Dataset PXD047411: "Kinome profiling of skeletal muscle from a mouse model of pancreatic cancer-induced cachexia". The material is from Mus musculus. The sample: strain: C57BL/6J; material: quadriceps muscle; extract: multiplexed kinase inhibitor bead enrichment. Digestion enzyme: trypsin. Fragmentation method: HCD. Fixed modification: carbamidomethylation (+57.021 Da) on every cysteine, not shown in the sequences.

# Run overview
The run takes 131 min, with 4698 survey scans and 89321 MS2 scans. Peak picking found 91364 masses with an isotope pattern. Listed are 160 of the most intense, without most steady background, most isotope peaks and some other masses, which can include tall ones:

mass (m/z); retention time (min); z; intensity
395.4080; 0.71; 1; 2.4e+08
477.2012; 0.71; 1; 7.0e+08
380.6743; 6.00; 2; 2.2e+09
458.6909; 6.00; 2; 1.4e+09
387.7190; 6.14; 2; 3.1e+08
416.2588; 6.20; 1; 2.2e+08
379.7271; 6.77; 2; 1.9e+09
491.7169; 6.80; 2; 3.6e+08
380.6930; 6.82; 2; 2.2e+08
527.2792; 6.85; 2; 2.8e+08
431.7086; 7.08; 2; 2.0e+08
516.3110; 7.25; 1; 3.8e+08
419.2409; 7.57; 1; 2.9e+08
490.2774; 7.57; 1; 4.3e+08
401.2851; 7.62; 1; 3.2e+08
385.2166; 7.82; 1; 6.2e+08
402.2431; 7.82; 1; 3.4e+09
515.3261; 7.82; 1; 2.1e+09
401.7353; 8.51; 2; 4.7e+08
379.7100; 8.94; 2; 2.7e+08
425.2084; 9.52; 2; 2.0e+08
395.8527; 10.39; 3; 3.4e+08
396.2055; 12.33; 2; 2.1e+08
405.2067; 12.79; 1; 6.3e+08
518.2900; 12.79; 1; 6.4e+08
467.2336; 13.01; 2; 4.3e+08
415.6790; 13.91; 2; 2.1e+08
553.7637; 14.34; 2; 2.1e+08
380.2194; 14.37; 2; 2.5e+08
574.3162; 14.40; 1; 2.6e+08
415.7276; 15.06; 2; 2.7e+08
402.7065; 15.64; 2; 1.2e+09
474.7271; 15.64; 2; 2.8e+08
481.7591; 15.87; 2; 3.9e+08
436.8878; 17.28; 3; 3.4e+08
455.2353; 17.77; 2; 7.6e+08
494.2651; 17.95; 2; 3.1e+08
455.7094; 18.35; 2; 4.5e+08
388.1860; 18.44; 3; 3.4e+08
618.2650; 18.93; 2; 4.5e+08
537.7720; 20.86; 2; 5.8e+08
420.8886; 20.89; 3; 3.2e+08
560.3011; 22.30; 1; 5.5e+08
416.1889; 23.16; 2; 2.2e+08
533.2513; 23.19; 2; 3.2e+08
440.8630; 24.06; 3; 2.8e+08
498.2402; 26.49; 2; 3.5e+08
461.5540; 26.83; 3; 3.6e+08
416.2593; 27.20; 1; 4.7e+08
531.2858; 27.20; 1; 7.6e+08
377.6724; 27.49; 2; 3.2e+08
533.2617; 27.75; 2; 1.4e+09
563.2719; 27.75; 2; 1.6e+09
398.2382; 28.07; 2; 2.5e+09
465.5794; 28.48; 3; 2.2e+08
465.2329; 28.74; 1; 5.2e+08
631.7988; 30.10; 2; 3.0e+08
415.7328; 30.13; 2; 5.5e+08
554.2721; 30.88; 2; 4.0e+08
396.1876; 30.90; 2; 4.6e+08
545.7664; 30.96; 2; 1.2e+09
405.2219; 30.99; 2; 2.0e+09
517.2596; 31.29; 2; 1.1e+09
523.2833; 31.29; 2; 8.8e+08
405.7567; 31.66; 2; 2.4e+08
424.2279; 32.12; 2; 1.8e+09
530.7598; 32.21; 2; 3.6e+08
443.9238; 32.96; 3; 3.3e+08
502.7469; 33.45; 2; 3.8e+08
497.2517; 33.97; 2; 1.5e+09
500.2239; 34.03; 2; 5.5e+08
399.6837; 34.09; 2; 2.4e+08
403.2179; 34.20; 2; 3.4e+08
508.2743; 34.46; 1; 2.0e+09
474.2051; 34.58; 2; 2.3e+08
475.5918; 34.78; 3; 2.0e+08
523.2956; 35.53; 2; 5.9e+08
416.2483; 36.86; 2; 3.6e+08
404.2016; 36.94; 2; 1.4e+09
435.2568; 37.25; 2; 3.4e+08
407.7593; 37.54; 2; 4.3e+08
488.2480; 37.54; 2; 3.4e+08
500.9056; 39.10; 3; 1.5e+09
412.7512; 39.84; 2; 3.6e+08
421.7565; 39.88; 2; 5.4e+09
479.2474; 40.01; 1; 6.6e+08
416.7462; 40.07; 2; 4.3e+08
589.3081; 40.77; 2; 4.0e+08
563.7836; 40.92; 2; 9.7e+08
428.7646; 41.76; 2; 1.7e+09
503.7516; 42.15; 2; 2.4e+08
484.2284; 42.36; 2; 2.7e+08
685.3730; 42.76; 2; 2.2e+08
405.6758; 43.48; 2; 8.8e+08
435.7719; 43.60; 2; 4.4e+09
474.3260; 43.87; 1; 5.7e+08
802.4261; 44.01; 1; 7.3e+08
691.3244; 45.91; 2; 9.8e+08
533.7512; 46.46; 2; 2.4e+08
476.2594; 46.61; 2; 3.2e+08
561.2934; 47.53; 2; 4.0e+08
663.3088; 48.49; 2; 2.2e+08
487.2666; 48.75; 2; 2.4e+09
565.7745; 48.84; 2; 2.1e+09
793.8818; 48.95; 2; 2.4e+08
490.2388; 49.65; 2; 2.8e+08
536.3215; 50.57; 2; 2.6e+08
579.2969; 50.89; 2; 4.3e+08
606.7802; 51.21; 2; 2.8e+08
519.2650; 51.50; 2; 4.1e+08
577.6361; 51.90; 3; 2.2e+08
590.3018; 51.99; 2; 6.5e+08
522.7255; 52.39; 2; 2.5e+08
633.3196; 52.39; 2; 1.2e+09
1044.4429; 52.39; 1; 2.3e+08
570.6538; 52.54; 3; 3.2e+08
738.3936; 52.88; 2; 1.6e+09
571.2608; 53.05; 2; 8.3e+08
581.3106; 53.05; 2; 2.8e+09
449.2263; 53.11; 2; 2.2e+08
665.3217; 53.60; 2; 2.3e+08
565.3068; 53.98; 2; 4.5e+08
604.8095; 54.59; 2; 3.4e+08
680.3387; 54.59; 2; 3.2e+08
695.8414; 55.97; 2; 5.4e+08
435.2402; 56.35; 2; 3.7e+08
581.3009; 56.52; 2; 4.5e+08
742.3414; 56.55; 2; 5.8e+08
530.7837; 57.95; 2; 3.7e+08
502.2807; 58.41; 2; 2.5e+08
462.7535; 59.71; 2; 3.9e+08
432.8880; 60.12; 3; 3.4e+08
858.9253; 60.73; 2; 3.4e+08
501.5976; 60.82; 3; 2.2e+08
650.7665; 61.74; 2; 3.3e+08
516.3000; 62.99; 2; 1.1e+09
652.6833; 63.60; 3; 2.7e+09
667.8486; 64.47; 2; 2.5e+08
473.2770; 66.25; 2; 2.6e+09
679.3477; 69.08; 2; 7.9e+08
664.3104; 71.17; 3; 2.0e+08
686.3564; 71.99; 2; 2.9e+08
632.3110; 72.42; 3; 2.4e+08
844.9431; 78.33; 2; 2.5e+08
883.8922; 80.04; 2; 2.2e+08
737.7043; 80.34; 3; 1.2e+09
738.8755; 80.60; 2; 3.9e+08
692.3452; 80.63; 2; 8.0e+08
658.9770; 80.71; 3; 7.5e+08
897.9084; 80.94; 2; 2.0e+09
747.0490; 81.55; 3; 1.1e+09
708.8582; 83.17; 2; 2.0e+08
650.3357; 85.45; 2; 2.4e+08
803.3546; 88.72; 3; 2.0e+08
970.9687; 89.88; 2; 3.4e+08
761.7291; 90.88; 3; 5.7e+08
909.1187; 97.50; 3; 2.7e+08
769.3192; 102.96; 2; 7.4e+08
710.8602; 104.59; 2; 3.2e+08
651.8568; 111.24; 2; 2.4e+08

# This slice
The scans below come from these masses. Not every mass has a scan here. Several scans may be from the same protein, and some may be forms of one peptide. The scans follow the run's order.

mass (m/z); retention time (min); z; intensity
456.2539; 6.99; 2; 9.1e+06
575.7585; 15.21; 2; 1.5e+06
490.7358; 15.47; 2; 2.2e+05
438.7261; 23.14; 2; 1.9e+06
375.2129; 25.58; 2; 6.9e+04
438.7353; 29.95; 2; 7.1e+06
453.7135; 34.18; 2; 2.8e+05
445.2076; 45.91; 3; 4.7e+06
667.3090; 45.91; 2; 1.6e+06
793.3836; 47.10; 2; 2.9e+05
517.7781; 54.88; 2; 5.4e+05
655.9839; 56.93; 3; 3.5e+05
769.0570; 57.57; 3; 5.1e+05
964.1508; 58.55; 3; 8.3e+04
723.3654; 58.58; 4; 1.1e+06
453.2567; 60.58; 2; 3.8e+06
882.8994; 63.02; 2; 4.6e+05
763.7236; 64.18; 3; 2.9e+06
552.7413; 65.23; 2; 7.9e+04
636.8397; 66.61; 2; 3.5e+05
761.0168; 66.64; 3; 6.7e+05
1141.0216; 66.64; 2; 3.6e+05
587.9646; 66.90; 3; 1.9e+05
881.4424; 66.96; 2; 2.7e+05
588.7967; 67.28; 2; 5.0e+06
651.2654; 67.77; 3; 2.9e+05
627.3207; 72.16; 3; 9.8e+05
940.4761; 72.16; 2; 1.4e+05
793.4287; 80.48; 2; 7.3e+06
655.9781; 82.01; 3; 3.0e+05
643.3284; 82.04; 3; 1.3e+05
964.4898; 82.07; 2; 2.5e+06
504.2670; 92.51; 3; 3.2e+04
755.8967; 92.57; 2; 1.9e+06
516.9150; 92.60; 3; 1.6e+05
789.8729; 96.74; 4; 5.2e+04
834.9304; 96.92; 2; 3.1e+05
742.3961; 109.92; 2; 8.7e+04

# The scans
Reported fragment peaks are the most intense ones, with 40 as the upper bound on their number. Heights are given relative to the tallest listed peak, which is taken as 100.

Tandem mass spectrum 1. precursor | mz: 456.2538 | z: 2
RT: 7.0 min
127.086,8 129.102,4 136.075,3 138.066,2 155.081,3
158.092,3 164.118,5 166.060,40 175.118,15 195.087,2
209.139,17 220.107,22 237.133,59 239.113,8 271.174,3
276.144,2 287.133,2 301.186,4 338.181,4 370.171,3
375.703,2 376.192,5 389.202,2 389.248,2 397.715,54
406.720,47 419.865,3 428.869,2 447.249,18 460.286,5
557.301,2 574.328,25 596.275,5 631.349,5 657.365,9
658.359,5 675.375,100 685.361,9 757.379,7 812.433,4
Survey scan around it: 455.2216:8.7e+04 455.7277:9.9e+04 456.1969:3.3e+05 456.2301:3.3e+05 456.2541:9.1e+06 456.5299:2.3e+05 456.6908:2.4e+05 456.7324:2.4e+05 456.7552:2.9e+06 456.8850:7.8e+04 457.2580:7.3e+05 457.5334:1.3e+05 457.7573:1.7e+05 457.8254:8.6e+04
Identified fragments:
675.375 → y6
237.133 → b2
397.715 → y7-H2O++
406.720 → y7++
574.328 → y5
447.249 → precursor-H2O++
209.139 → a2
175.118 → y1
657.365 → y6-H2O
239.113 → int HT
460.286 → y4
812.433 → y7
338.181 → b3
271.174 → y2-NH3
158.092 → y1-NH3
389.248 → y3
287.133 → int TNA
557.301 → y5-NH3
Proposed peptide: VHTNATIR (confidence 99%)
From: Titin (Ttn, A2ASS6)

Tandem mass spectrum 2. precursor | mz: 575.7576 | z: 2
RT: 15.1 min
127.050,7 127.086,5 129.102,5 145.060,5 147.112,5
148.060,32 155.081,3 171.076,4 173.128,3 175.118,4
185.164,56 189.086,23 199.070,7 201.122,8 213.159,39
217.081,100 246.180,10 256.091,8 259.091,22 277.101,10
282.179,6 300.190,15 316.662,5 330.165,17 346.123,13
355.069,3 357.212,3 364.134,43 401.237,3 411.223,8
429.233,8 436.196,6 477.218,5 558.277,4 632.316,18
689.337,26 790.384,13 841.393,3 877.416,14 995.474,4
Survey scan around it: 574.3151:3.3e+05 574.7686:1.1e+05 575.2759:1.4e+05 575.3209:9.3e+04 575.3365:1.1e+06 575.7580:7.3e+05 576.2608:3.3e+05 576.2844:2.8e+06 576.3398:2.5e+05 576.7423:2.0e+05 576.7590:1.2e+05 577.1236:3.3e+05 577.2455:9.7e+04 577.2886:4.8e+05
Identified fragments:
689.337 → y6
632.316 → y5
877.416 → y8
790.384 → y7
256.091 → b3-H2O
127.050 → b2-H2O
436.196 → y3
145.060 → b2
316.662 → y5++
175.118 → y1
Proposed peptide: GSESTGPVTCR (confidence 99%)
From: Titin (Ttn, A2ASS6)

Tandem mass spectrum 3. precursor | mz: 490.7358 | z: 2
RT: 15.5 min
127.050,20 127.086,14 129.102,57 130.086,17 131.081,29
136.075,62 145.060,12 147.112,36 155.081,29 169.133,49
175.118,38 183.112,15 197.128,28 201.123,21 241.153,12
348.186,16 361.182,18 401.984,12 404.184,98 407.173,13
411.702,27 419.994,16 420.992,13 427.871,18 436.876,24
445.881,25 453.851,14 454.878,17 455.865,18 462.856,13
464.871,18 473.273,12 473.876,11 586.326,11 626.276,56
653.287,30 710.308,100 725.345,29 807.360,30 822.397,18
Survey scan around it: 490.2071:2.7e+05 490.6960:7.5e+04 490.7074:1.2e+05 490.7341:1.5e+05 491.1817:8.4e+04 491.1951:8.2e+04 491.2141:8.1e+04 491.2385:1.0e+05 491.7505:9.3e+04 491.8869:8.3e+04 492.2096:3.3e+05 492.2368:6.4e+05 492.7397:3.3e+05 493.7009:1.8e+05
Identified fragments:
136.075 → Imm-Y
129.102 → y1-H2O
626.276 → y6
147.112 → y1
725.345 → y7
131.081 → a2
411.702 → y8++
822.397 → y8
130.086 → y1-NH3
348.186 → y4
Proposed peptide: SAPVYDGGSK (confidence 99%)
From: Titin (Ttn, A2ASS6)

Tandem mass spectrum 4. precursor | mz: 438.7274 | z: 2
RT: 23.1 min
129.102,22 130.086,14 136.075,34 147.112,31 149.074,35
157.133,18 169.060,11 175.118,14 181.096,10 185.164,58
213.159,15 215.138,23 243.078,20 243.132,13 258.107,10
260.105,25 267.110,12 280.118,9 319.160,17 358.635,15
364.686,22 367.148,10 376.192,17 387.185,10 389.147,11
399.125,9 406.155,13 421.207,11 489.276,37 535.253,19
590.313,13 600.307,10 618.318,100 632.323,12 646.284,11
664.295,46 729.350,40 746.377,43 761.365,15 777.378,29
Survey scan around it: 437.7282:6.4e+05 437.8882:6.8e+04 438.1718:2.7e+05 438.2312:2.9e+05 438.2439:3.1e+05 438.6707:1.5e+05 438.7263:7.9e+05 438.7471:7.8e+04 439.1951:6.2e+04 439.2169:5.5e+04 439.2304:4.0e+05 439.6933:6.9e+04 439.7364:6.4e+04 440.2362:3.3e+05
Identified fragments:
185.164 → a2
664.295 → y5
147.112 → y1
777.378 → y6
129.102 → y1-H2O
535.253 → y4
213.159 → b2
130.086 → y1-NH3
389.147 → int EMQ
646.284 → y5-H2O
387.185 → y3-NH3
Proposed peptide: VLEMQEK (confidence 98%)
From: Titin (Ttn, A2ASS6)

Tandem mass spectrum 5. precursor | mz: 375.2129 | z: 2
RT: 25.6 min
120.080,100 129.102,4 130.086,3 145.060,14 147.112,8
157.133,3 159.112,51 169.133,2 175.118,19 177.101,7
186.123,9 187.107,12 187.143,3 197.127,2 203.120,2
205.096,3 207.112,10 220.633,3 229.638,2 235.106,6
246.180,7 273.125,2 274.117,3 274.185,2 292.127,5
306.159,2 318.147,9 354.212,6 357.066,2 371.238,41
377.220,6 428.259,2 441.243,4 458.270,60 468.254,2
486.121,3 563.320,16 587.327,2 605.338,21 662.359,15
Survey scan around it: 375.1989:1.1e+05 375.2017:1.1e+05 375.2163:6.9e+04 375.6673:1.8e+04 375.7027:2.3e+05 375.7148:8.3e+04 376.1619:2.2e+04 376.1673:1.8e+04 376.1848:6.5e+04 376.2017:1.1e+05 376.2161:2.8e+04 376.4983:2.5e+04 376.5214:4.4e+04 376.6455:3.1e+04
Identified fragments:
159.112 → a2
563.320 → y5
187.107 → b2
318.147 → int SVM
147.112 → y1
246.180 → y2
377.220 → y3
129.102 → y1-H2O
130.086 → y1-NH3
Proposed peptide: SVSVMVK (confidence 95%)
From: Titin (Ttn, A2ASS6)

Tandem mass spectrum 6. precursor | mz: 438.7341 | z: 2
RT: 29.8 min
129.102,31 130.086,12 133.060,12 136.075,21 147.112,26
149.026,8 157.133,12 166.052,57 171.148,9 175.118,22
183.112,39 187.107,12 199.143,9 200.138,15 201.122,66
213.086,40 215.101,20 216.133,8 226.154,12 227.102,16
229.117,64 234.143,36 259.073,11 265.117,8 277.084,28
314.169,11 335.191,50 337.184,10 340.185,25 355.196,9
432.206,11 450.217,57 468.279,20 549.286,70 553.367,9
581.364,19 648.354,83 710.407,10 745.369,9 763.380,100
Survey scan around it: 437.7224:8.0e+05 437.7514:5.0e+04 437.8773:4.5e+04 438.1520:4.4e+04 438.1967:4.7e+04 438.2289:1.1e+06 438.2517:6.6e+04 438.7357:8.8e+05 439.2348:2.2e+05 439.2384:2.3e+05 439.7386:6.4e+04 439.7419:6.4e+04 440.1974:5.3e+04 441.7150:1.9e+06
Identified fragments:
763.380 → y7
648.354 → y6
549.286 → y5
201.122 → a2
229.117 → b2
450.217 → y4
335.191 → y3
234.143 → y2
129.102 → y1-H2O
147.112 → y1
215.101 → int DV
130.086 → y1-NH3
187.107 → int DV-CO
432.206 → y4-H2O
314.169 → int DVV
171.148 → int VV-CO
199.143 → int VV
745.369 → y7-H2O
216.133 → y2-H2O
Proposed peptide: LDVVDTSK (confidence 99%)
From: Titin (Ttn, A2ASS6)

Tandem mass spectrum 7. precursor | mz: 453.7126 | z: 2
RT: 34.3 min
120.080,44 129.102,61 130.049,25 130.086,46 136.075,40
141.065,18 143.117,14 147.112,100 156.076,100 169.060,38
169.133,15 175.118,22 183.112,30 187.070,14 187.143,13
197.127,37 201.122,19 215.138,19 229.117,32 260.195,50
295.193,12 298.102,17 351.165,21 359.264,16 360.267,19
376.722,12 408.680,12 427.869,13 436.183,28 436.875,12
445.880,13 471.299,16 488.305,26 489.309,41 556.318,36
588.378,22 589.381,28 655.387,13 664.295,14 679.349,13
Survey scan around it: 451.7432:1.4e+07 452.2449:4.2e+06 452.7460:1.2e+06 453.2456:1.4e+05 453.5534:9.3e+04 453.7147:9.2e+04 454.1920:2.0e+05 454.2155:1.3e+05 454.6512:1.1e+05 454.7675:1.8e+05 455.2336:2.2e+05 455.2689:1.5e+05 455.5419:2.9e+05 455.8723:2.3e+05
Identified fragments:
147.112 → y1
129.102 → y1-H2O
130.086 → y1-NH3
436.183 → y3
215.138 → a2
664.295 → y5
Proposed peptide: ELDLCEK (confidence 90%)
From: Titin (Ttn, A2ASS6)

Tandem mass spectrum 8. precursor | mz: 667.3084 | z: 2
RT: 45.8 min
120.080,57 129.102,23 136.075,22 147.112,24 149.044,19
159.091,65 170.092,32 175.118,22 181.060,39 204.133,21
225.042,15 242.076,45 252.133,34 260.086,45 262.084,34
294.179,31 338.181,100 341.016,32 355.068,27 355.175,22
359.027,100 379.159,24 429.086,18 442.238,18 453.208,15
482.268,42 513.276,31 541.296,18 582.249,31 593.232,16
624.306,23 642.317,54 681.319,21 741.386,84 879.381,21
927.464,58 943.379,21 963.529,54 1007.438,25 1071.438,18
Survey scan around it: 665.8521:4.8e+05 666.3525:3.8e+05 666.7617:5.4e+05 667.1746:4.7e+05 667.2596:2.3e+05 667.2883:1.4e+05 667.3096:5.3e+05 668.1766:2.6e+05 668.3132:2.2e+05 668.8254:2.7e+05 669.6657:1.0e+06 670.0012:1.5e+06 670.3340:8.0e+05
Identified fragments:
741.386 → y7
159.091 → Imm-W
927.464 → y8
120.080 → Imm-F
642.317 → y6
260.086 → b3
242.076 → b3-H2O
513.276 → y5
147.112 → y1
129.102 → y1-H2O
624.306 → y6-H2O
442.238 → y4
593.232 → b5
Proposed peptide: GSDFWVEAGHTK (confidence 99%)
From: Titin (Ttn, A2ASS6)
Probably co-isolated: NM(ox)QDM(ox)VEDYR, charge 2, m/z 666.76; its peaks: y1 175.118, b2 262.084, y2 338.181, y3 453.208, y4 582.249, y5 681.319, y7 943.379, y8 1071.438

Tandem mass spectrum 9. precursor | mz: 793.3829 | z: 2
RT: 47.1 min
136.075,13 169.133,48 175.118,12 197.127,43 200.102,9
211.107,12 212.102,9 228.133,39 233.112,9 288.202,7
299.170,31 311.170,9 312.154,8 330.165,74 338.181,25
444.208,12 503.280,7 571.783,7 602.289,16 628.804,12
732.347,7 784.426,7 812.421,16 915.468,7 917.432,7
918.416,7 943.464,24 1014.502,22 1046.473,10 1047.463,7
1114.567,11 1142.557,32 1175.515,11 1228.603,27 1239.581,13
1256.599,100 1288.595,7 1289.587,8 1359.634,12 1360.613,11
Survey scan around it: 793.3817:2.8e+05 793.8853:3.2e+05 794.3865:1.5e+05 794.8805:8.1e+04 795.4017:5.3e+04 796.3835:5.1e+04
Identified fragments:
1256.599 → b12
330.165 → y3
169.133 → int PV-CO
197.127 → int PV
1142.557 → b11
1228.603 → a12
943.464 → b9
1014.502 → b10
812.421 → b8
602.289 → b6
1239.581 → b12-NH3
628.804 → b12++
444.208 → y4
1114.567 → a11
200.102 → int AQ
233.112 → y2
311.170 → int NPV
212.102 → int NP
312.154 → y3-H2O
784.426 → a8
571.783 → b11++
915.468 → a9
Proposed peptide: ASEASRPIMAQNPVD (confidence 98%)
From: Titin (Ttn, A2ASS6)

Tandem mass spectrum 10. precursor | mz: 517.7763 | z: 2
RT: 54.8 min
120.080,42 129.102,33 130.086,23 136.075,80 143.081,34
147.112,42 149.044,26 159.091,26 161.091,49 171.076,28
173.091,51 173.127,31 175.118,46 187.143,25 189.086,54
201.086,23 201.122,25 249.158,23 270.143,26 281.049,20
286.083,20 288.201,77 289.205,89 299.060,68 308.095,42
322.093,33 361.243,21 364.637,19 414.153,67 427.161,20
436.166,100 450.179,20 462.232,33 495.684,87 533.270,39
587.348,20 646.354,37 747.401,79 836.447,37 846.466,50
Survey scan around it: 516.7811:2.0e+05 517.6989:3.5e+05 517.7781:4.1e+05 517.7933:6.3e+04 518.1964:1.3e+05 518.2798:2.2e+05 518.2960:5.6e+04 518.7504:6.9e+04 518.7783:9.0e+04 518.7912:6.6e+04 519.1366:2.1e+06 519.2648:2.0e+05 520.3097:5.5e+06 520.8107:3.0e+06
Identified fragments:
747.401 → y6
189.086 → b2
846.466 → y7
161.091 → a2
147.112 → y1
533.270 → y4
646.354 → y5
462.232 → y3
129.102 → y1-H2O
171.076 → b2-H2O
159.091 → Imm-W
270.143 → b3-H2O
130.086 → y1-NH3
Proposed peptide: STVTLAWEK (confidence 99%)
From: Titin (Ttn, A2ASS6)

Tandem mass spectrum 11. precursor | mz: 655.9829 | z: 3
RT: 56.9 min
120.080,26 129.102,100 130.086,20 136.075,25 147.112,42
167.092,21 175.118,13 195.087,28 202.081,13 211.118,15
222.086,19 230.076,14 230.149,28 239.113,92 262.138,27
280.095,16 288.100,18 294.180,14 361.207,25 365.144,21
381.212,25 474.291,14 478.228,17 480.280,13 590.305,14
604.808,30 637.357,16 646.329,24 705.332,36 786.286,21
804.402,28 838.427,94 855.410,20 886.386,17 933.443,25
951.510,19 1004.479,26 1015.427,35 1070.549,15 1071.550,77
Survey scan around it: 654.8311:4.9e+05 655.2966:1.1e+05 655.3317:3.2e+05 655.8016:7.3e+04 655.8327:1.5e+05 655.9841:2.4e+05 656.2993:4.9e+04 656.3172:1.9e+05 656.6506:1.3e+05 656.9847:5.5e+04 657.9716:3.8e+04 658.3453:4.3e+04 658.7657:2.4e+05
Identified fragments:
129.102 → y1-H2O
838.427 → y7
147.112 → y1
1015.427 → b10
230.149 → b2
262.138 → y2
361.207 → y3
136.075 → Imm-Y
365.144 → int SNY
130.086 → y1-NH3
951.510 → y8
478.228 → int ISNY
886.386 → b9
637.357 → y5
230.076 → int DGG
474.291 → y4
Proposed peptide: TKPESDGGNEISNYLVDK (confidence 99%)
From: Titin (Ttn, A2ASS6)

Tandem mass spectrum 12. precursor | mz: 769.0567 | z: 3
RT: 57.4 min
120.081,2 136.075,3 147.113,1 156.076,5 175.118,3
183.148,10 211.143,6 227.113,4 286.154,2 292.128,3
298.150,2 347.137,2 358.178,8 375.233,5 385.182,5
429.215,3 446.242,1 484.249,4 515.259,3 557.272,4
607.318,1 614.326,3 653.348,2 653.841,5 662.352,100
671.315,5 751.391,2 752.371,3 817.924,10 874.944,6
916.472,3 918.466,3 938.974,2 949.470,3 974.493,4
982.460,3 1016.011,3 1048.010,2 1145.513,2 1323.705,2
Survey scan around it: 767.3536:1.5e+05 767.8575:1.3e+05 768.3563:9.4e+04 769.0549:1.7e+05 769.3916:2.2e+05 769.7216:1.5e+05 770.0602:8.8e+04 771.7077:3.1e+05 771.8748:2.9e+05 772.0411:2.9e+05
Identified fragments:
662.352 → y12++
183.148 → a2
817.924 → y15++
358.178 → b3
211.143 → b2
874.944 → y16++
671.315 → b6
375.233 → y3
653.841 → y12-NH3++
557.272 → b5
974.493 → y18++
175.118 → y1
982.460 → b9
429.215 → b4
916.472 → y8
918.466 → b9-CH4SO
1016.011 → y19-CH4SO++
653.348 → y12-H2O++
1323.705 → y12
1048.010 → y19++
938.974 → y17++
347.137 → int M(ox)AQ
607.318 → b6-CH4SO
Proposed peptide: PIM(ox)AQNPVDPPGRPEVTDVTR (confidence 90%)
From: Titin (Ttn, A2ASS6)

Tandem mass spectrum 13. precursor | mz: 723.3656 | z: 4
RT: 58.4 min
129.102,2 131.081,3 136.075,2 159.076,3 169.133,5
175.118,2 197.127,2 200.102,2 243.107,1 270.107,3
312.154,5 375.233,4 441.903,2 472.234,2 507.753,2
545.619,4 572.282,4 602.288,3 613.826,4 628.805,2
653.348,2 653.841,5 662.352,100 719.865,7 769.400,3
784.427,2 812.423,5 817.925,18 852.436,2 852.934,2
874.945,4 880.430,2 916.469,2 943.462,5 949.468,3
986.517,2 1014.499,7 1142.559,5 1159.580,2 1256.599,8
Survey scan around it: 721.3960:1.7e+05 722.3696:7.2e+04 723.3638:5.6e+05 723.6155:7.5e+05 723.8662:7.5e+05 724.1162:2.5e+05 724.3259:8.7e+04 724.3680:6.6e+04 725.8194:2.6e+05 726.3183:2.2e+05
Relative to scan 9, the neutral mass is about 1304.68 Da heavier. The peaks in common include that scan's b6, b8, b9, b10, b11, b12 and b12++.
Identified fragments:
662.352 → y12++
817.925 → y15++
1256.599 → b12
719.865 → y13++
1014.499 → b10
943.462 → b9
1142.559 → b11
653.841 → y12-NH3++
312.154 → int PVD
169.133 → int PV-CO
812.423 → b8
375.233 → y3
545.619 → y15+++
874.945 → y16++
613.826 → y11++
159.076 → b2
270.107 → b3-H2O
602.288 → b6
769.400 → y14++
131.081 → a2
200.102 → int AQ
916.469 → y8
628.805 → b12++
175.118 → y1
507.753 → b10++
197.127 → int PV
472.234 → b9++
441.903 → y12+++
653.348 → y12-H2O++
784.427 → a8
243.107 → int QN
Proposed peptide: ASEASRPIMAQNPVDPPGRPEVTDVTR (confidence 99%)
From: Titin (Ttn, A2ASS6)

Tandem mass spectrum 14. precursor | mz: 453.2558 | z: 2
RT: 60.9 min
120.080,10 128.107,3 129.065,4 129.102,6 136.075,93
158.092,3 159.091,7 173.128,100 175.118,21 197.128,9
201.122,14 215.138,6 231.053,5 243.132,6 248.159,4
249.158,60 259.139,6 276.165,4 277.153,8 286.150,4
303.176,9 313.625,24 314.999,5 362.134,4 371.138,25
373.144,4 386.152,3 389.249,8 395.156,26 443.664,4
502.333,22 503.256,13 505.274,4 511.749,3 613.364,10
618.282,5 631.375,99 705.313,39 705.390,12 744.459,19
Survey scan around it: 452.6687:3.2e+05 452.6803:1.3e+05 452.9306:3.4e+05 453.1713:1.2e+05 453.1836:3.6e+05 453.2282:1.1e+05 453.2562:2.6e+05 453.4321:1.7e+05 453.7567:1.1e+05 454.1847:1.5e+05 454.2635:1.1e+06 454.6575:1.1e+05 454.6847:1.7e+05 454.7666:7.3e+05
Identified fragments: no assignments
Proposed peptide: no peptide assigned

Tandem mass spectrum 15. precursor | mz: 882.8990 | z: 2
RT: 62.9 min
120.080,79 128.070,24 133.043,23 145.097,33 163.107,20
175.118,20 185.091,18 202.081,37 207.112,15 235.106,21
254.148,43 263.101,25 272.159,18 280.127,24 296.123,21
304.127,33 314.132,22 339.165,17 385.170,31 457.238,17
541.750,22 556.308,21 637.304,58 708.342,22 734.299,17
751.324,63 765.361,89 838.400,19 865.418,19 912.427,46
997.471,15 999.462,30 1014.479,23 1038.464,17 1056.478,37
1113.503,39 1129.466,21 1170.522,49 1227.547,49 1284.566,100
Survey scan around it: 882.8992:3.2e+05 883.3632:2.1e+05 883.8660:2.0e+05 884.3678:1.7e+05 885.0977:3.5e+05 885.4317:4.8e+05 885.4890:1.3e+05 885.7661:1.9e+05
Identified fragments:
120.080 → Imm-F
751.324 → y7
254.148 → b3-H2O
385.170 → int PSEA
263.101 → y2-NH3
280.127 → y2
1014.479 → b11
314.132 → int SEP
296.123 → int SEP-H2O
556.308 → b6
272.159 → b3
734.299 → y7-NH3
Proposed peptide: VTAVNAAGNSEPSEASNF (confidence 60%)
From: Titin (Ttn, A2ASS6), if the peptide is right

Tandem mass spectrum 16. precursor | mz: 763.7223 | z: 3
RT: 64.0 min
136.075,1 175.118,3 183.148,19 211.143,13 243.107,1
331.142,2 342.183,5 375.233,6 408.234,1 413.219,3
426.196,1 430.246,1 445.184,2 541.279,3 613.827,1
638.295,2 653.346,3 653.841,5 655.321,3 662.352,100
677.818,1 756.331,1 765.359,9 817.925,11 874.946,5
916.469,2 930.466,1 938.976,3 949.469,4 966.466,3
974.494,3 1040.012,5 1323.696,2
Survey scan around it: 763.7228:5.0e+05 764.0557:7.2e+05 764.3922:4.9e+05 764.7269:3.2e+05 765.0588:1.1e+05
Compared with scan 12, this peptide measures about 16.00 Da lighter. The peaks in common include scan 12's y3, y8, y12, y12++, y15++, y16++, y17++ and y18++. Moved by the same mass: that scan's b3 to 342.183, b4 to 413.219, b5 to 541.279, b6 to 655.321, b9 to 966.466.
Identified fragments:
662.352 → y12++
183.148 → a2
211.143 → b2
817.925 → y15++
375.233 → y3
1040.012 → y19++
653.841 → y12-NH3++
342.183 → b3
874.946 → y16++
974.494 → y18++
541.279 → b5
966.466 → b9
655.321 → b6
413.219 → b4
175.118 → y1
653.346 → y12-H2O++
938.976 → y17++
1323.696 → y12
916.469 → y8
638.295 → b6-NH3
331.142 → int MAQ
445.184 → int MAQN
930.466 → y17-NH3++
408.234 → int PPGR
243.107 → int QN
426.196 → int NPVD
613.827 → y11++
Proposed peptide: PIMAQNPVDPPGRPEVTDVTR (confidence 99%)
From: Titin (Ttn, A2ASS6)

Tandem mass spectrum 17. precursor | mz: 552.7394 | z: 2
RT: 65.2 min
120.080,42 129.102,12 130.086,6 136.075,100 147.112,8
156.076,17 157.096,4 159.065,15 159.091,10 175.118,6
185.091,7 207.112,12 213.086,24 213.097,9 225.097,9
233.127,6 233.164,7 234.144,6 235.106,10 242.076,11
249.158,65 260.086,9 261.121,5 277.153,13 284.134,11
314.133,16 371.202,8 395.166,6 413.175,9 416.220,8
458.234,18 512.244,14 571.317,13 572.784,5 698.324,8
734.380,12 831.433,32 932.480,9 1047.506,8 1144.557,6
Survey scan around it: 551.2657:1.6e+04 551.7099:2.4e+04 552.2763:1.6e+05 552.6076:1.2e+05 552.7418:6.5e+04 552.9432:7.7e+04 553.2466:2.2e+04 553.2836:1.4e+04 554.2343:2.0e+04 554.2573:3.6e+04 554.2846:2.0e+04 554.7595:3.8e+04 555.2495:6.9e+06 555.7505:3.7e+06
Against scan 8, the neutral mass is about 229.14 Da lighter. The peaks in common include that scan's b3. Shifted by that mass: that scan's y4 to 213.097 (y2 here), y5 to 284.134 (y3 here), y6 to 413.175 (y4 here), y7 to 512.244 (y5 here), y8 to 698.324 (y6 here).
Identified fragments:
120.080 → Imm-F
156.076 → y1
512.244 → y5
284.134 → y3
242.076 → b3-H2O
159.091 → Imm-W
213.097 → y2
260.086 → b3
413.175 → y4
698.324 → y6
395.166 → y4-H2O
Proposed peptide: GSDFWVEAGH (confidence 99%)
From: Titin (Ttn, A2ASS6)

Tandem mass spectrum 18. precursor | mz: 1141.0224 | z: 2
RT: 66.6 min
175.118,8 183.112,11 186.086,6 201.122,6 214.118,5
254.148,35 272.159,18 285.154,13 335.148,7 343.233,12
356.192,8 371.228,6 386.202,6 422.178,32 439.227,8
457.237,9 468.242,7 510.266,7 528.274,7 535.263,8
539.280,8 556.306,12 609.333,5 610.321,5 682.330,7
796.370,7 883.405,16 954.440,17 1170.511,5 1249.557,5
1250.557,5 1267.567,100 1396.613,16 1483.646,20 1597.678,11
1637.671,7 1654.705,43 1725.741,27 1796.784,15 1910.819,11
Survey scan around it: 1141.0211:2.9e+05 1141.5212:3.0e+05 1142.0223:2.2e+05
Identified fragments:
1267.567 → y11
1654.705 → y15
254.148 → b3-H2O
422.178 → y3
1725.741 → y16
1483.646 → y13
272.159 → b3
954.440 → y8
1396.613 → y12
883.405 → y7
1796.784 → y17
285.154 → int AVN
343.233 → a4
556.306 → b6
1910.819 → y18
183.112 → b2-H2O
1597.678 → y14
535.263 → y4
539.280 → b6-NH3
175.118 → y1
356.192 → int AVNA
682.330 → y5
796.370 → y6
468.242 → b5-NH3
335.148 → y2
1637.671 → y15-NH3
201.122 → b2
186.086 → int NA
386.202 → int TAVN
371.228 → b4
1250.557 → y11-H2O 13C
214.118 → int VN
609.333 → b7-H2O
1170.511 → y10
1249.557 → y11-H2O
610.321 → b7-NH3
Proposed peptide: VTAVNAAGNSEPSEASNFISCR (confidence 99%)
From: Titin (Ttn, A2ASS6)

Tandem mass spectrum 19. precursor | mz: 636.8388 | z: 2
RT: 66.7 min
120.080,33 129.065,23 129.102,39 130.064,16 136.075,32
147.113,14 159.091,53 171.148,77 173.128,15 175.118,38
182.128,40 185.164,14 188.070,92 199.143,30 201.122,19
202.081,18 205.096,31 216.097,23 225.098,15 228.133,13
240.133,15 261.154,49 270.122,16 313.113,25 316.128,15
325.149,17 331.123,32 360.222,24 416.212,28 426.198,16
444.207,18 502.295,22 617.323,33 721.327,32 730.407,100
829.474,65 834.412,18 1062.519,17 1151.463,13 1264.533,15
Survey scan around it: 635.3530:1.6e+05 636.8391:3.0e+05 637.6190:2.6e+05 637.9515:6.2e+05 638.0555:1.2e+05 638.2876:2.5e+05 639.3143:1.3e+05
Identified fragments:
730.407 → y8
829.474 → y9
261.154 → y3
129.102 → y1-H2O
617.323 → y7
331.123 → b4
416.212 → a5
313.113 → b4-H2O
360.222 → y4
216.097 → b3
129.065 → b2
502.295 → y6
444.207 → b5
426.198 → b5-H2O
147.113 → y1
228.133 → int AVG
Proposed peptide: AGSDLVLDAAVGGK (confidence 99%)
From: Titin (Ttn, A2ASS6)

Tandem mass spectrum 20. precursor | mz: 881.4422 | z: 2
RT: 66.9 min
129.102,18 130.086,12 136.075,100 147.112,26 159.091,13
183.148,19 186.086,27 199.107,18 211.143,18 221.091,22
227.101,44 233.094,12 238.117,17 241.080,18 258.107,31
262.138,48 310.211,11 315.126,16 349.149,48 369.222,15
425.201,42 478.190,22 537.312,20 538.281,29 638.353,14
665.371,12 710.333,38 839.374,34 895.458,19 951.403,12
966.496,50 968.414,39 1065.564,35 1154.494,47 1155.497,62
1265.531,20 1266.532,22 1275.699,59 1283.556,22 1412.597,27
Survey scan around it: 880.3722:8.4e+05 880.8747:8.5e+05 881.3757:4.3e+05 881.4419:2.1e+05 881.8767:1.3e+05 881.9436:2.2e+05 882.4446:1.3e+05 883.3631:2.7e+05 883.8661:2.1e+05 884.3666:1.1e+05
Identified fragments:
1275.699 → y12
966.496 → y9
1065.564 → y10
537.312 → y5
895.458 → y8
369.222 → y3
638.353 → y12++
233.094 → a2
665.371 → y6
310.211 → int PIV
Proposed peptide: EMPEPIVATEQPAPPR (confidence 90%)
From: Titin (Ttn, A2ASS6)

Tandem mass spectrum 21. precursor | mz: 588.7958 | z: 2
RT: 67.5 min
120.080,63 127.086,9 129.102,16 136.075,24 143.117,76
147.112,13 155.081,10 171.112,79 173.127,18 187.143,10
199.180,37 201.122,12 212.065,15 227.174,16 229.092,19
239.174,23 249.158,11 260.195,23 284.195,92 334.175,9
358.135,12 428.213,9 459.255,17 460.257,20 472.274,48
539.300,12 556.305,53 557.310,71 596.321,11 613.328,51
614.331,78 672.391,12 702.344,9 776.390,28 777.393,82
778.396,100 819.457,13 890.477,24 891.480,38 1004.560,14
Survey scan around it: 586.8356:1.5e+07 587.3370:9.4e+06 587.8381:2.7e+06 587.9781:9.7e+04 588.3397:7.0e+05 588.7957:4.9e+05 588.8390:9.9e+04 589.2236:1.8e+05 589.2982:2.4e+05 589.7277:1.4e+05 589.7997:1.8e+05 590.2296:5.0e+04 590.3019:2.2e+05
Identified fragments:
120.080 → Imm-F
472.274 → y4
260.195 → y2
229.092 → b2
129.102 → y1-H2O
212.065 → b2-NH3
819.457 → y7
147.112 → y1
672.391 → y6
358.135 → b3
Proposed peptide: NNEFTVPDLK (confidence 99%)
From: Titin (Ttn, A2ASS6)

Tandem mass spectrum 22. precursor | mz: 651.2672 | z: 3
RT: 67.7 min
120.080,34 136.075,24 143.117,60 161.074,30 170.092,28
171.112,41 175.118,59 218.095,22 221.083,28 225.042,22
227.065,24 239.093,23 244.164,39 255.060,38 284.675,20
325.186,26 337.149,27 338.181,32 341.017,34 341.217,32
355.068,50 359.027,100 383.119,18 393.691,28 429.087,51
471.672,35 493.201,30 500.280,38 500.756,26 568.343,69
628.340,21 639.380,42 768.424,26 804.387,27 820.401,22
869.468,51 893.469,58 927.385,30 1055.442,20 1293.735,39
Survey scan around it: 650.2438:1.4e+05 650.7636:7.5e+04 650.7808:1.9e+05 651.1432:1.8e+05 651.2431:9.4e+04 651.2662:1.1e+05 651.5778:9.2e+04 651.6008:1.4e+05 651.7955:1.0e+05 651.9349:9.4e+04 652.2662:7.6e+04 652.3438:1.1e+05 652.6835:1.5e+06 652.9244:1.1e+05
Identified fragments:
175.118 → y1
429.087 → b4
500.280 → y4
161.074 → a2
136.075 → Imm-Y
Proposed peptide: GMSDYSETTAEIEPVER with a potassium ion in place of a proton (+37.956 Da); the site is not settled (confidence 40%)
From: Titin (Ttn, A2ASS6), if the peptide is right

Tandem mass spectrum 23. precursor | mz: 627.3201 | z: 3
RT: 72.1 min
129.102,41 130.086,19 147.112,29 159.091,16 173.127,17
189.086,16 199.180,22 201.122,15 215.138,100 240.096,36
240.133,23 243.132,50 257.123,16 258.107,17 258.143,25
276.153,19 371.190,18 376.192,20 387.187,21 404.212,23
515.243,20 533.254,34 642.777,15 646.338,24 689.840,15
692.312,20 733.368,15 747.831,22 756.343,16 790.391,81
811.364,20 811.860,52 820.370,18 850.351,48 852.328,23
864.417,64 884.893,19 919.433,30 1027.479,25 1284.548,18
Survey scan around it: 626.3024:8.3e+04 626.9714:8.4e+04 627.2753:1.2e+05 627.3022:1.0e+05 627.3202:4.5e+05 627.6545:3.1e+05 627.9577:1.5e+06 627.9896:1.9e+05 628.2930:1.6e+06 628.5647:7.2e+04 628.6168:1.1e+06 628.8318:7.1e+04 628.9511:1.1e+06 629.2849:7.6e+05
Identified fragments:
864.417 → y8
376.192 → y4
371.190 → b4-H2O
189.086 → b2
159.091 → Imm-W
689.840 → y12++
Proposed peptide: STVTLAWEKPLYDGGSR (confidence 90%)
From: Titin (Ttn, A2ASS6)

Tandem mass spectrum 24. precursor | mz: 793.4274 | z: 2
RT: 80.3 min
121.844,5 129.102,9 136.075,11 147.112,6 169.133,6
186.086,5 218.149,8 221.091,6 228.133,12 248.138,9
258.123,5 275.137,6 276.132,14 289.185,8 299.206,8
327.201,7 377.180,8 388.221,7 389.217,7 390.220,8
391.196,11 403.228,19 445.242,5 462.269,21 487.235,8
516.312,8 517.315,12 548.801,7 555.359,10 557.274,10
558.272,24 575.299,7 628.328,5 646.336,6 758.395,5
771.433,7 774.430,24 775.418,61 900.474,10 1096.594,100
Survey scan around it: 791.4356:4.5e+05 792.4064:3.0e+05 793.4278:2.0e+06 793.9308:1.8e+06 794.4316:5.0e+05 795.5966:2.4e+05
Identified fragments:
1096.594 → y10
228.133 → int GLG
391.196 → b4
136.075 → Imm-Y
555.359 → y5
900.474 → y8
771.433 → y7
327.201 → int GLGV
548.801 → y10++
221.091 → b2
Proposed peptide: YGLGVPVESEPIVAR (confidence 90%)
From: Titin (Ttn, A2ASS6)

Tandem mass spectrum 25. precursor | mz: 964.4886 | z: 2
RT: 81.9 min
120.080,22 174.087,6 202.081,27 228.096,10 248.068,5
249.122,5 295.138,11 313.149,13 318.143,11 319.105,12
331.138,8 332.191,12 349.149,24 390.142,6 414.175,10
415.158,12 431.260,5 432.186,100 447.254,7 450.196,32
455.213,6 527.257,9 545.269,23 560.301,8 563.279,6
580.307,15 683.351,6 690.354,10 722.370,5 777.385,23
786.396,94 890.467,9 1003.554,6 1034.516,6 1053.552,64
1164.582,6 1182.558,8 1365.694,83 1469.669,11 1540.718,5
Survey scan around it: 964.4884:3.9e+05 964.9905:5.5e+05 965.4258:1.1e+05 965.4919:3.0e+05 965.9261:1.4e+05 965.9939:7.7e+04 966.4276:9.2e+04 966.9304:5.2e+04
Identified fragments:
432.186 → b4-H2O
786.396 → y8
1365.694 → y14
1053.552 → y11
450.196 → b4
202.081 → b2
349.149 → b3
545.269 → b5-H2O
120.080 → Imm-F
580.307 → int PSQPGI
313.149 → int PSQ
332.191 → y4
295.138 → int PSQ-H2O
331.138 → b3-H2O
560.301 → y6
563.279 → b5
455.213 → int PEEV
683.351 → y14++
174.087 → a2
1164.582 → y12-NH3
431.260 → y5
249.122 → int FT
Proposed peptide: NSFTIPSQPGIPEEVGAGK (confidence 99%)
From: Titin (Ttn, A2ASS6)

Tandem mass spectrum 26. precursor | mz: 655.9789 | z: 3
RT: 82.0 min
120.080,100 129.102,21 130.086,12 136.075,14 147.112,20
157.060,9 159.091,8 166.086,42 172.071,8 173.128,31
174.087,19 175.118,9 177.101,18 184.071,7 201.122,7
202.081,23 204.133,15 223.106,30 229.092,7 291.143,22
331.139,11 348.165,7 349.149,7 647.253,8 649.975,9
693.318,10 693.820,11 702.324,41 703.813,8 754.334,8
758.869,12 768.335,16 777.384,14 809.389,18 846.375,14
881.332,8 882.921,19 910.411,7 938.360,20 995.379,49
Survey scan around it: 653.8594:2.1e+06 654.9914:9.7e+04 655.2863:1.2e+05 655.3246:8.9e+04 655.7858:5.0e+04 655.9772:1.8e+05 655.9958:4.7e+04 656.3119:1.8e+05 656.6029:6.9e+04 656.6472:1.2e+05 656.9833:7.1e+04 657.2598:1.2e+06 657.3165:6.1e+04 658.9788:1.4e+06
Identified fragments:
120.080 → Imm-F
702.324 → y14++
202.081 → b2
129.102 → y1-H2O
147.112 → y1
882.921 → y17++
174.087 → a2
809.389 → y16++
204.133 → y2
758.869 → y15++
130.086 → y1-NH3
693.820 → y14-H2O++ 13C
331.139 → b3-H2O
693.318 → y14-H2O++
649.975 → precursor-H2O+++
349.149 → b3
184.071 → b2-H2O
Proposed peptide: NSFTIPSQPGIPEEVGAGK with a calcium ion in place of two protons (+37.947 Da); the site is not settled (confidence 40%)
From: Titin (Ttn, A2ASS6), if the peptide is right

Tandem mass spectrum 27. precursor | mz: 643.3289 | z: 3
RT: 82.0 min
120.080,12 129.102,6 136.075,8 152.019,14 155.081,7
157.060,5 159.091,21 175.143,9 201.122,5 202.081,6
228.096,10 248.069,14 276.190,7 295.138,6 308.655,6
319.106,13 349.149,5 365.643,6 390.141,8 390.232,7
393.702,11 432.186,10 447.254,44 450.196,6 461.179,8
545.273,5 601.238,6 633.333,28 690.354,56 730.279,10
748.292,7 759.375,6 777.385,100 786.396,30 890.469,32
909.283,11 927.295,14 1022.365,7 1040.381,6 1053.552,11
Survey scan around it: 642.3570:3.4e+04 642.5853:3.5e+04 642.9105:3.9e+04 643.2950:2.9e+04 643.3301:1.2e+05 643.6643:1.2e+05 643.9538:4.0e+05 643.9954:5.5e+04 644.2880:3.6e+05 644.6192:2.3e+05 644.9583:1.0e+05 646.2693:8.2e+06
The same neutral mass as scan 25, in a different charge state and at about the same time. The peaks in common include that scan's b2, b3, b4, y8 and y11.
Identified fragments:
786.396 → y8
120.080 → Imm-F
1053.552 → y11
393.702 → y8++
432.186 → b4-H2O
450.196 → b4
129.102 → y1-H2O
202.081 → b2
545.273 → b5-H2O
349.149 → b3
Proposed peptide: NSFTIPSQPGIPEEVGAGK (confidence 90%)
From: Titin (Ttn, A2ASS6)

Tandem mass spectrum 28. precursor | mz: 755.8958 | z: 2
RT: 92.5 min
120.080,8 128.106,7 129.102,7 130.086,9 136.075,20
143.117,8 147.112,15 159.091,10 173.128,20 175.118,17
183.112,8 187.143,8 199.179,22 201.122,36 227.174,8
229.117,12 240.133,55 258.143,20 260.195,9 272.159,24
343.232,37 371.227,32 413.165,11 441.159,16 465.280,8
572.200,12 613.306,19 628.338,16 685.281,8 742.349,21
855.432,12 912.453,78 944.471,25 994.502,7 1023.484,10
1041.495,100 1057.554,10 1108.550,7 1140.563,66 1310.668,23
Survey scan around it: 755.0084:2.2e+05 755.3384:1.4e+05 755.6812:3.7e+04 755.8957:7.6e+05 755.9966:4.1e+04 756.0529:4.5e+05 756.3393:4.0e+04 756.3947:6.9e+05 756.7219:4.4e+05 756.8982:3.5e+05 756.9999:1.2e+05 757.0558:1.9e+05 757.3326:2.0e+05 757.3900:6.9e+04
Identified fragments:
1041.495 → y8
912.453 → y7
1140.563 → y9
240.133 → b3-H2O
343.232 → a4
201.122 → b2
371.227 → b4
272.159 → int TGL
1310.668 → y11
742.349 → y5
136.075 → Imm-Y
258.143 → b3
173.128 → a2
613.306 → y4
175.118 → y1
855.432 → y6
229.117 → int VE
1023.484 → y8-H2O
120.080 → Imm-F
183.112 → b2-H2O
Proposed peptide: VTGLVEGLEYQFR (confidence 99%)
From: Titin (Ttn, A2ASS6)

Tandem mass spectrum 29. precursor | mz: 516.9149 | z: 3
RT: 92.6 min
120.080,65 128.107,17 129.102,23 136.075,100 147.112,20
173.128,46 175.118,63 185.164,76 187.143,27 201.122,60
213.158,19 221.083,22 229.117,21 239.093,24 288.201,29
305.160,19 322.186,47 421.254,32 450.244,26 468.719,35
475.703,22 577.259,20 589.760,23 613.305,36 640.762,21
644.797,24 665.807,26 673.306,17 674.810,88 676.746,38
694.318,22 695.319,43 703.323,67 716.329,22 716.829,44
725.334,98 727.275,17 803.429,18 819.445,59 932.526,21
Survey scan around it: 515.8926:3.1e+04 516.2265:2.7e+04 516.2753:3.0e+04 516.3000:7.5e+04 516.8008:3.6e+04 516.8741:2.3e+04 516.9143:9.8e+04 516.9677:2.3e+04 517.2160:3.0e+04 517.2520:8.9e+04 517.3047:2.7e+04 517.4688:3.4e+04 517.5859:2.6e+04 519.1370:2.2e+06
Relative to scan 28, this peptide measures about 37.95 Da heavier. The peaks in common include that scan's b2, y1 and y4.
Identified fragments:
136.075 → Imm-Y
725.334 → y12++
674.810 → y11++
185.164 → int LV-CO
120.080 → Imm-F
175.118 → y1
201.122 → b2
322.186 → y2
173.128 → a2
716.829 → y12-NH3++
613.305 → y4
665.807 → y11-H2O++
450.244 → y3
589.760 → y9++
716.329 → y12-H2O++
213.158 → int LV
305.160 → y2-NH3
Proposed peptide: VTGLVEGLEYQFR plus a calcium ion in place of two protons (+37.947 Da), site not determined (confidence 90%)
From: Titin (Ttn, A2ASS6)

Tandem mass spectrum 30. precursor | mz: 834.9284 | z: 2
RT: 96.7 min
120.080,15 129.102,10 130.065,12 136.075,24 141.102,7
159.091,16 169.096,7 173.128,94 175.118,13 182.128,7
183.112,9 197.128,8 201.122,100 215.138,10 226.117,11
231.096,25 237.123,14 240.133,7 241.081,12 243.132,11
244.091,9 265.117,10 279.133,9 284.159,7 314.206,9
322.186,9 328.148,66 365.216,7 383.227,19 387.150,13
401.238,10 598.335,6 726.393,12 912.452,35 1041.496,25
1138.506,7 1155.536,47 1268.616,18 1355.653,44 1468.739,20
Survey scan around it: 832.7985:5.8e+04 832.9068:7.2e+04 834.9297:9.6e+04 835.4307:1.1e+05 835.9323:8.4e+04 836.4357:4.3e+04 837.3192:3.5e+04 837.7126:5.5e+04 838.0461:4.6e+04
Identified fragments:
201.122 → b2
173.128 → a2
1155.536 → y9
1355.653 → y11
912.452 → y7
1041.496 → y8
136.075 → Imm-Y
1468.739 → y12
383.227 → b4-H2O
1268.616 → y10
120.080 → Imm-F
175.118 → y1
726.393 → y5
401.238 → b4
183.112 → b2-H2O
314.206 → b3
322.186 → y2
244.091 → int NE
1138.506 → y9-NH3
598.335 → y4
Proposed peptide: TVISLNEGEQYLFR (confidence 99%)
From: Titin (Ttn, A2ASS6)

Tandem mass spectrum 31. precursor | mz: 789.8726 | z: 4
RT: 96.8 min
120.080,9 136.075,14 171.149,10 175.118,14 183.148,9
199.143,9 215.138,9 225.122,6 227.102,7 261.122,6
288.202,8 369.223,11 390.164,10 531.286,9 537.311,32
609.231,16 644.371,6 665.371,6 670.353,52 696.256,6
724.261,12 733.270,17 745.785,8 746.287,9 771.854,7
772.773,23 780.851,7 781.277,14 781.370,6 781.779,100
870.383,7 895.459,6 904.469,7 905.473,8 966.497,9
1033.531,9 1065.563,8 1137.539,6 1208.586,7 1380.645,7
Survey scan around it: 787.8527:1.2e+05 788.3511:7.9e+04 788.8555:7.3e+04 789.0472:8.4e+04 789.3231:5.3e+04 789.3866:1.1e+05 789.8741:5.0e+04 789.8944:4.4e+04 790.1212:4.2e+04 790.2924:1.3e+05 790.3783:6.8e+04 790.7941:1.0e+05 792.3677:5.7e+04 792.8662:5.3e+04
Against scan 20, this peptide measures about 1394.59 Da heavier. Recurring here: that scan's y3, y5, y6, y8, y9 and y10.
Identified fragments:
537.311 → y5
175.118 → y1
136.075 → Imm-Y
369.223 → y3
966.497 → y9
1065.563 → y10
895.459 → y8
665.371 → y6
Proposed peptide: VSAENEYGVGEPYEMPEPIVATEQPAPPR (confidence 90%)
From: Titin (Ttn, A2ASS6)

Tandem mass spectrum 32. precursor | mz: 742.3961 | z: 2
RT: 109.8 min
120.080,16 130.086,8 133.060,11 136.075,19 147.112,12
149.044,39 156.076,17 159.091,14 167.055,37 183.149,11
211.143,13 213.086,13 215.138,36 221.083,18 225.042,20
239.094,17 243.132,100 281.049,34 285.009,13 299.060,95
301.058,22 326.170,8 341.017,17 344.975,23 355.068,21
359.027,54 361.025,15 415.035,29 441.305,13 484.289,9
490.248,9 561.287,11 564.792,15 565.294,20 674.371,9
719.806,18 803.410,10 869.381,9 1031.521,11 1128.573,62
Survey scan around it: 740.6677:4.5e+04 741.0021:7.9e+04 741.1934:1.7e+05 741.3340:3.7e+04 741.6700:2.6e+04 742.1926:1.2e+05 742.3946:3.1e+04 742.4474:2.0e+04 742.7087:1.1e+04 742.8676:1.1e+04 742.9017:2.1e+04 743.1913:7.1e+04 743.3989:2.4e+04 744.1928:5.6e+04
Identified fragments:
243.132 → b2
1128.573 → y10
215.138 → a2
565.294 → y10++ 13C
564.792 → y10++
147.112 → y1
1031.521 → y9
561.287 → y5
803.410 → y7
674.371 → y6
490.248 → y4
130.086 → y1-NH3
326.170 → int IPD
Proposed peptide: LEIPDLELADDLK (confidence 99%)
From: Titin (Ttn, A2ASS6)

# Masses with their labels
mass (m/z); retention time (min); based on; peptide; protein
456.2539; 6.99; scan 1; VHTNATIR; Ttn
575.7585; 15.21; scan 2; GSESTGPVTCR; Ttn
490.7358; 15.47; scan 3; SAPVYDGGSK; Ttn
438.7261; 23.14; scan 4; VLEMQEK; Ttn
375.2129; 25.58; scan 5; SVSVMVK; Ttn
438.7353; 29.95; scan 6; LDVVDTSK; Ttn
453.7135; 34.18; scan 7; ELDLCEK; Ttn
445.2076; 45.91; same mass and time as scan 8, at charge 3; GSDFWVEAGHTK; Ttn
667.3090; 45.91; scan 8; GSDFWVEAGHTK; Ttn
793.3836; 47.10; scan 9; ASEASRPIMAQNPVD; Ttn
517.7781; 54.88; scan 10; STVTLAWEK; Ttn
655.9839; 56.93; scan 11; TKPESDGGNEISNYLVDK; Ttn
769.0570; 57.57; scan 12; PIM(ox)AQNPVDPPGRPEVTDVTR; Ttn
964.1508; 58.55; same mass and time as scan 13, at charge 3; ASEASRPIMAQNPVDPPGRPEVTDVTR; Ttn
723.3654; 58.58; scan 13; ASEASRPIMAQNPVDPPGRPEVTDVTR; Ttn
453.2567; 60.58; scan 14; not assigned; -
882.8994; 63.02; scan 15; VTAVNAAGNSEPSEASNF (uncertain); Ttn, if the peptide is right
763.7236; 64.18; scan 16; PIMAQNPVDPPGRPEVTDVTR; Ttn
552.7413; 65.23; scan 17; GSDFWVEAGH; Ttn
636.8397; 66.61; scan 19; AGSDLVLDAAVGGK; Ttn
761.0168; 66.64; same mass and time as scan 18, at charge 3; VTAVNAAGNSEPSEASNFISCR; Ttn
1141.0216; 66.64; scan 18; VTAVNAAGNSEPSEASNFISCR; Ttn
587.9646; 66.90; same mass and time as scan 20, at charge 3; EMPEPIVATEQPAPPR; Ttn
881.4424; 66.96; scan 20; EMPEPIVATEQPAPPR; Ttn
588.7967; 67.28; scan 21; NNEFTVPDLK; Ttn
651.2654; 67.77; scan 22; GMSDYSETTAEIEPVER with a potassium ion in place of a proton (+37.956 Da); the site is not settled (only a guess); Ttn, if the peptide is right
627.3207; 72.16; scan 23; STVTLAWEKPLYDGGSR; Ttn
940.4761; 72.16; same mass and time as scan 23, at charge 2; STVTLAWEKPLYDGGSR; Ttn
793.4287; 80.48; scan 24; YGLGVPVESEPIVAR; Ttn
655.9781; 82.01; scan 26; NSFTIPSQPGIPEEVGAGK plus a calcium ion in place of two protons (+37.947 Da), site not determined (only a guess); Ttn, if the peptide is right
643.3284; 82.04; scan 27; NSFTIPSQPGIPEEVGAGK; Ttn
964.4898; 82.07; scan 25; NSFTIPSQPGIPEEVGAGK; Ttn
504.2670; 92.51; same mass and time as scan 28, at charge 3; VTGLVEGLEYQFR; Ttn
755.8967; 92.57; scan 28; VTGLVEGLEYQFR; Ttn
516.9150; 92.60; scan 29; VTGLVEGLEYQFR with a calcium ion in place of two protons (+37.947 Da) (unlocalised); Ttn
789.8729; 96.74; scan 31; VSAENEYGVGEPYEMPEPIVATEQPAPPR; Ttn
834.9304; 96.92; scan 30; TVISLNEGEQYLFR; Ttn
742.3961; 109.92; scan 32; LEIPDLELADDLK; Ttn

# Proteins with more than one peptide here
- Scans 1, 2, 3, 4, 5, 6, 7, 8, 9, 10, 11, 12, 13, 16, 17, 18, 19, 20, 21, 23, 24, 25, 27, 28, 29, 30, 31 and 32: 25 peptides of Titin (Ttn, A2ASS6). These scans cover residues 30311-30339, 30341-30348, 30377-30388, 30691-30703, 30715-30741, 30749-30758, 30817-30827, 30850-30863, 30876-30882, 30919-30925, 31009-31042, 31050-31067, 31104-31125, 31166-31172, 31180-31197, 31230-31242, 31438-31454 and 31484-31497 of its 35213 residues. Scans 15, 22 and 26 may belong here too.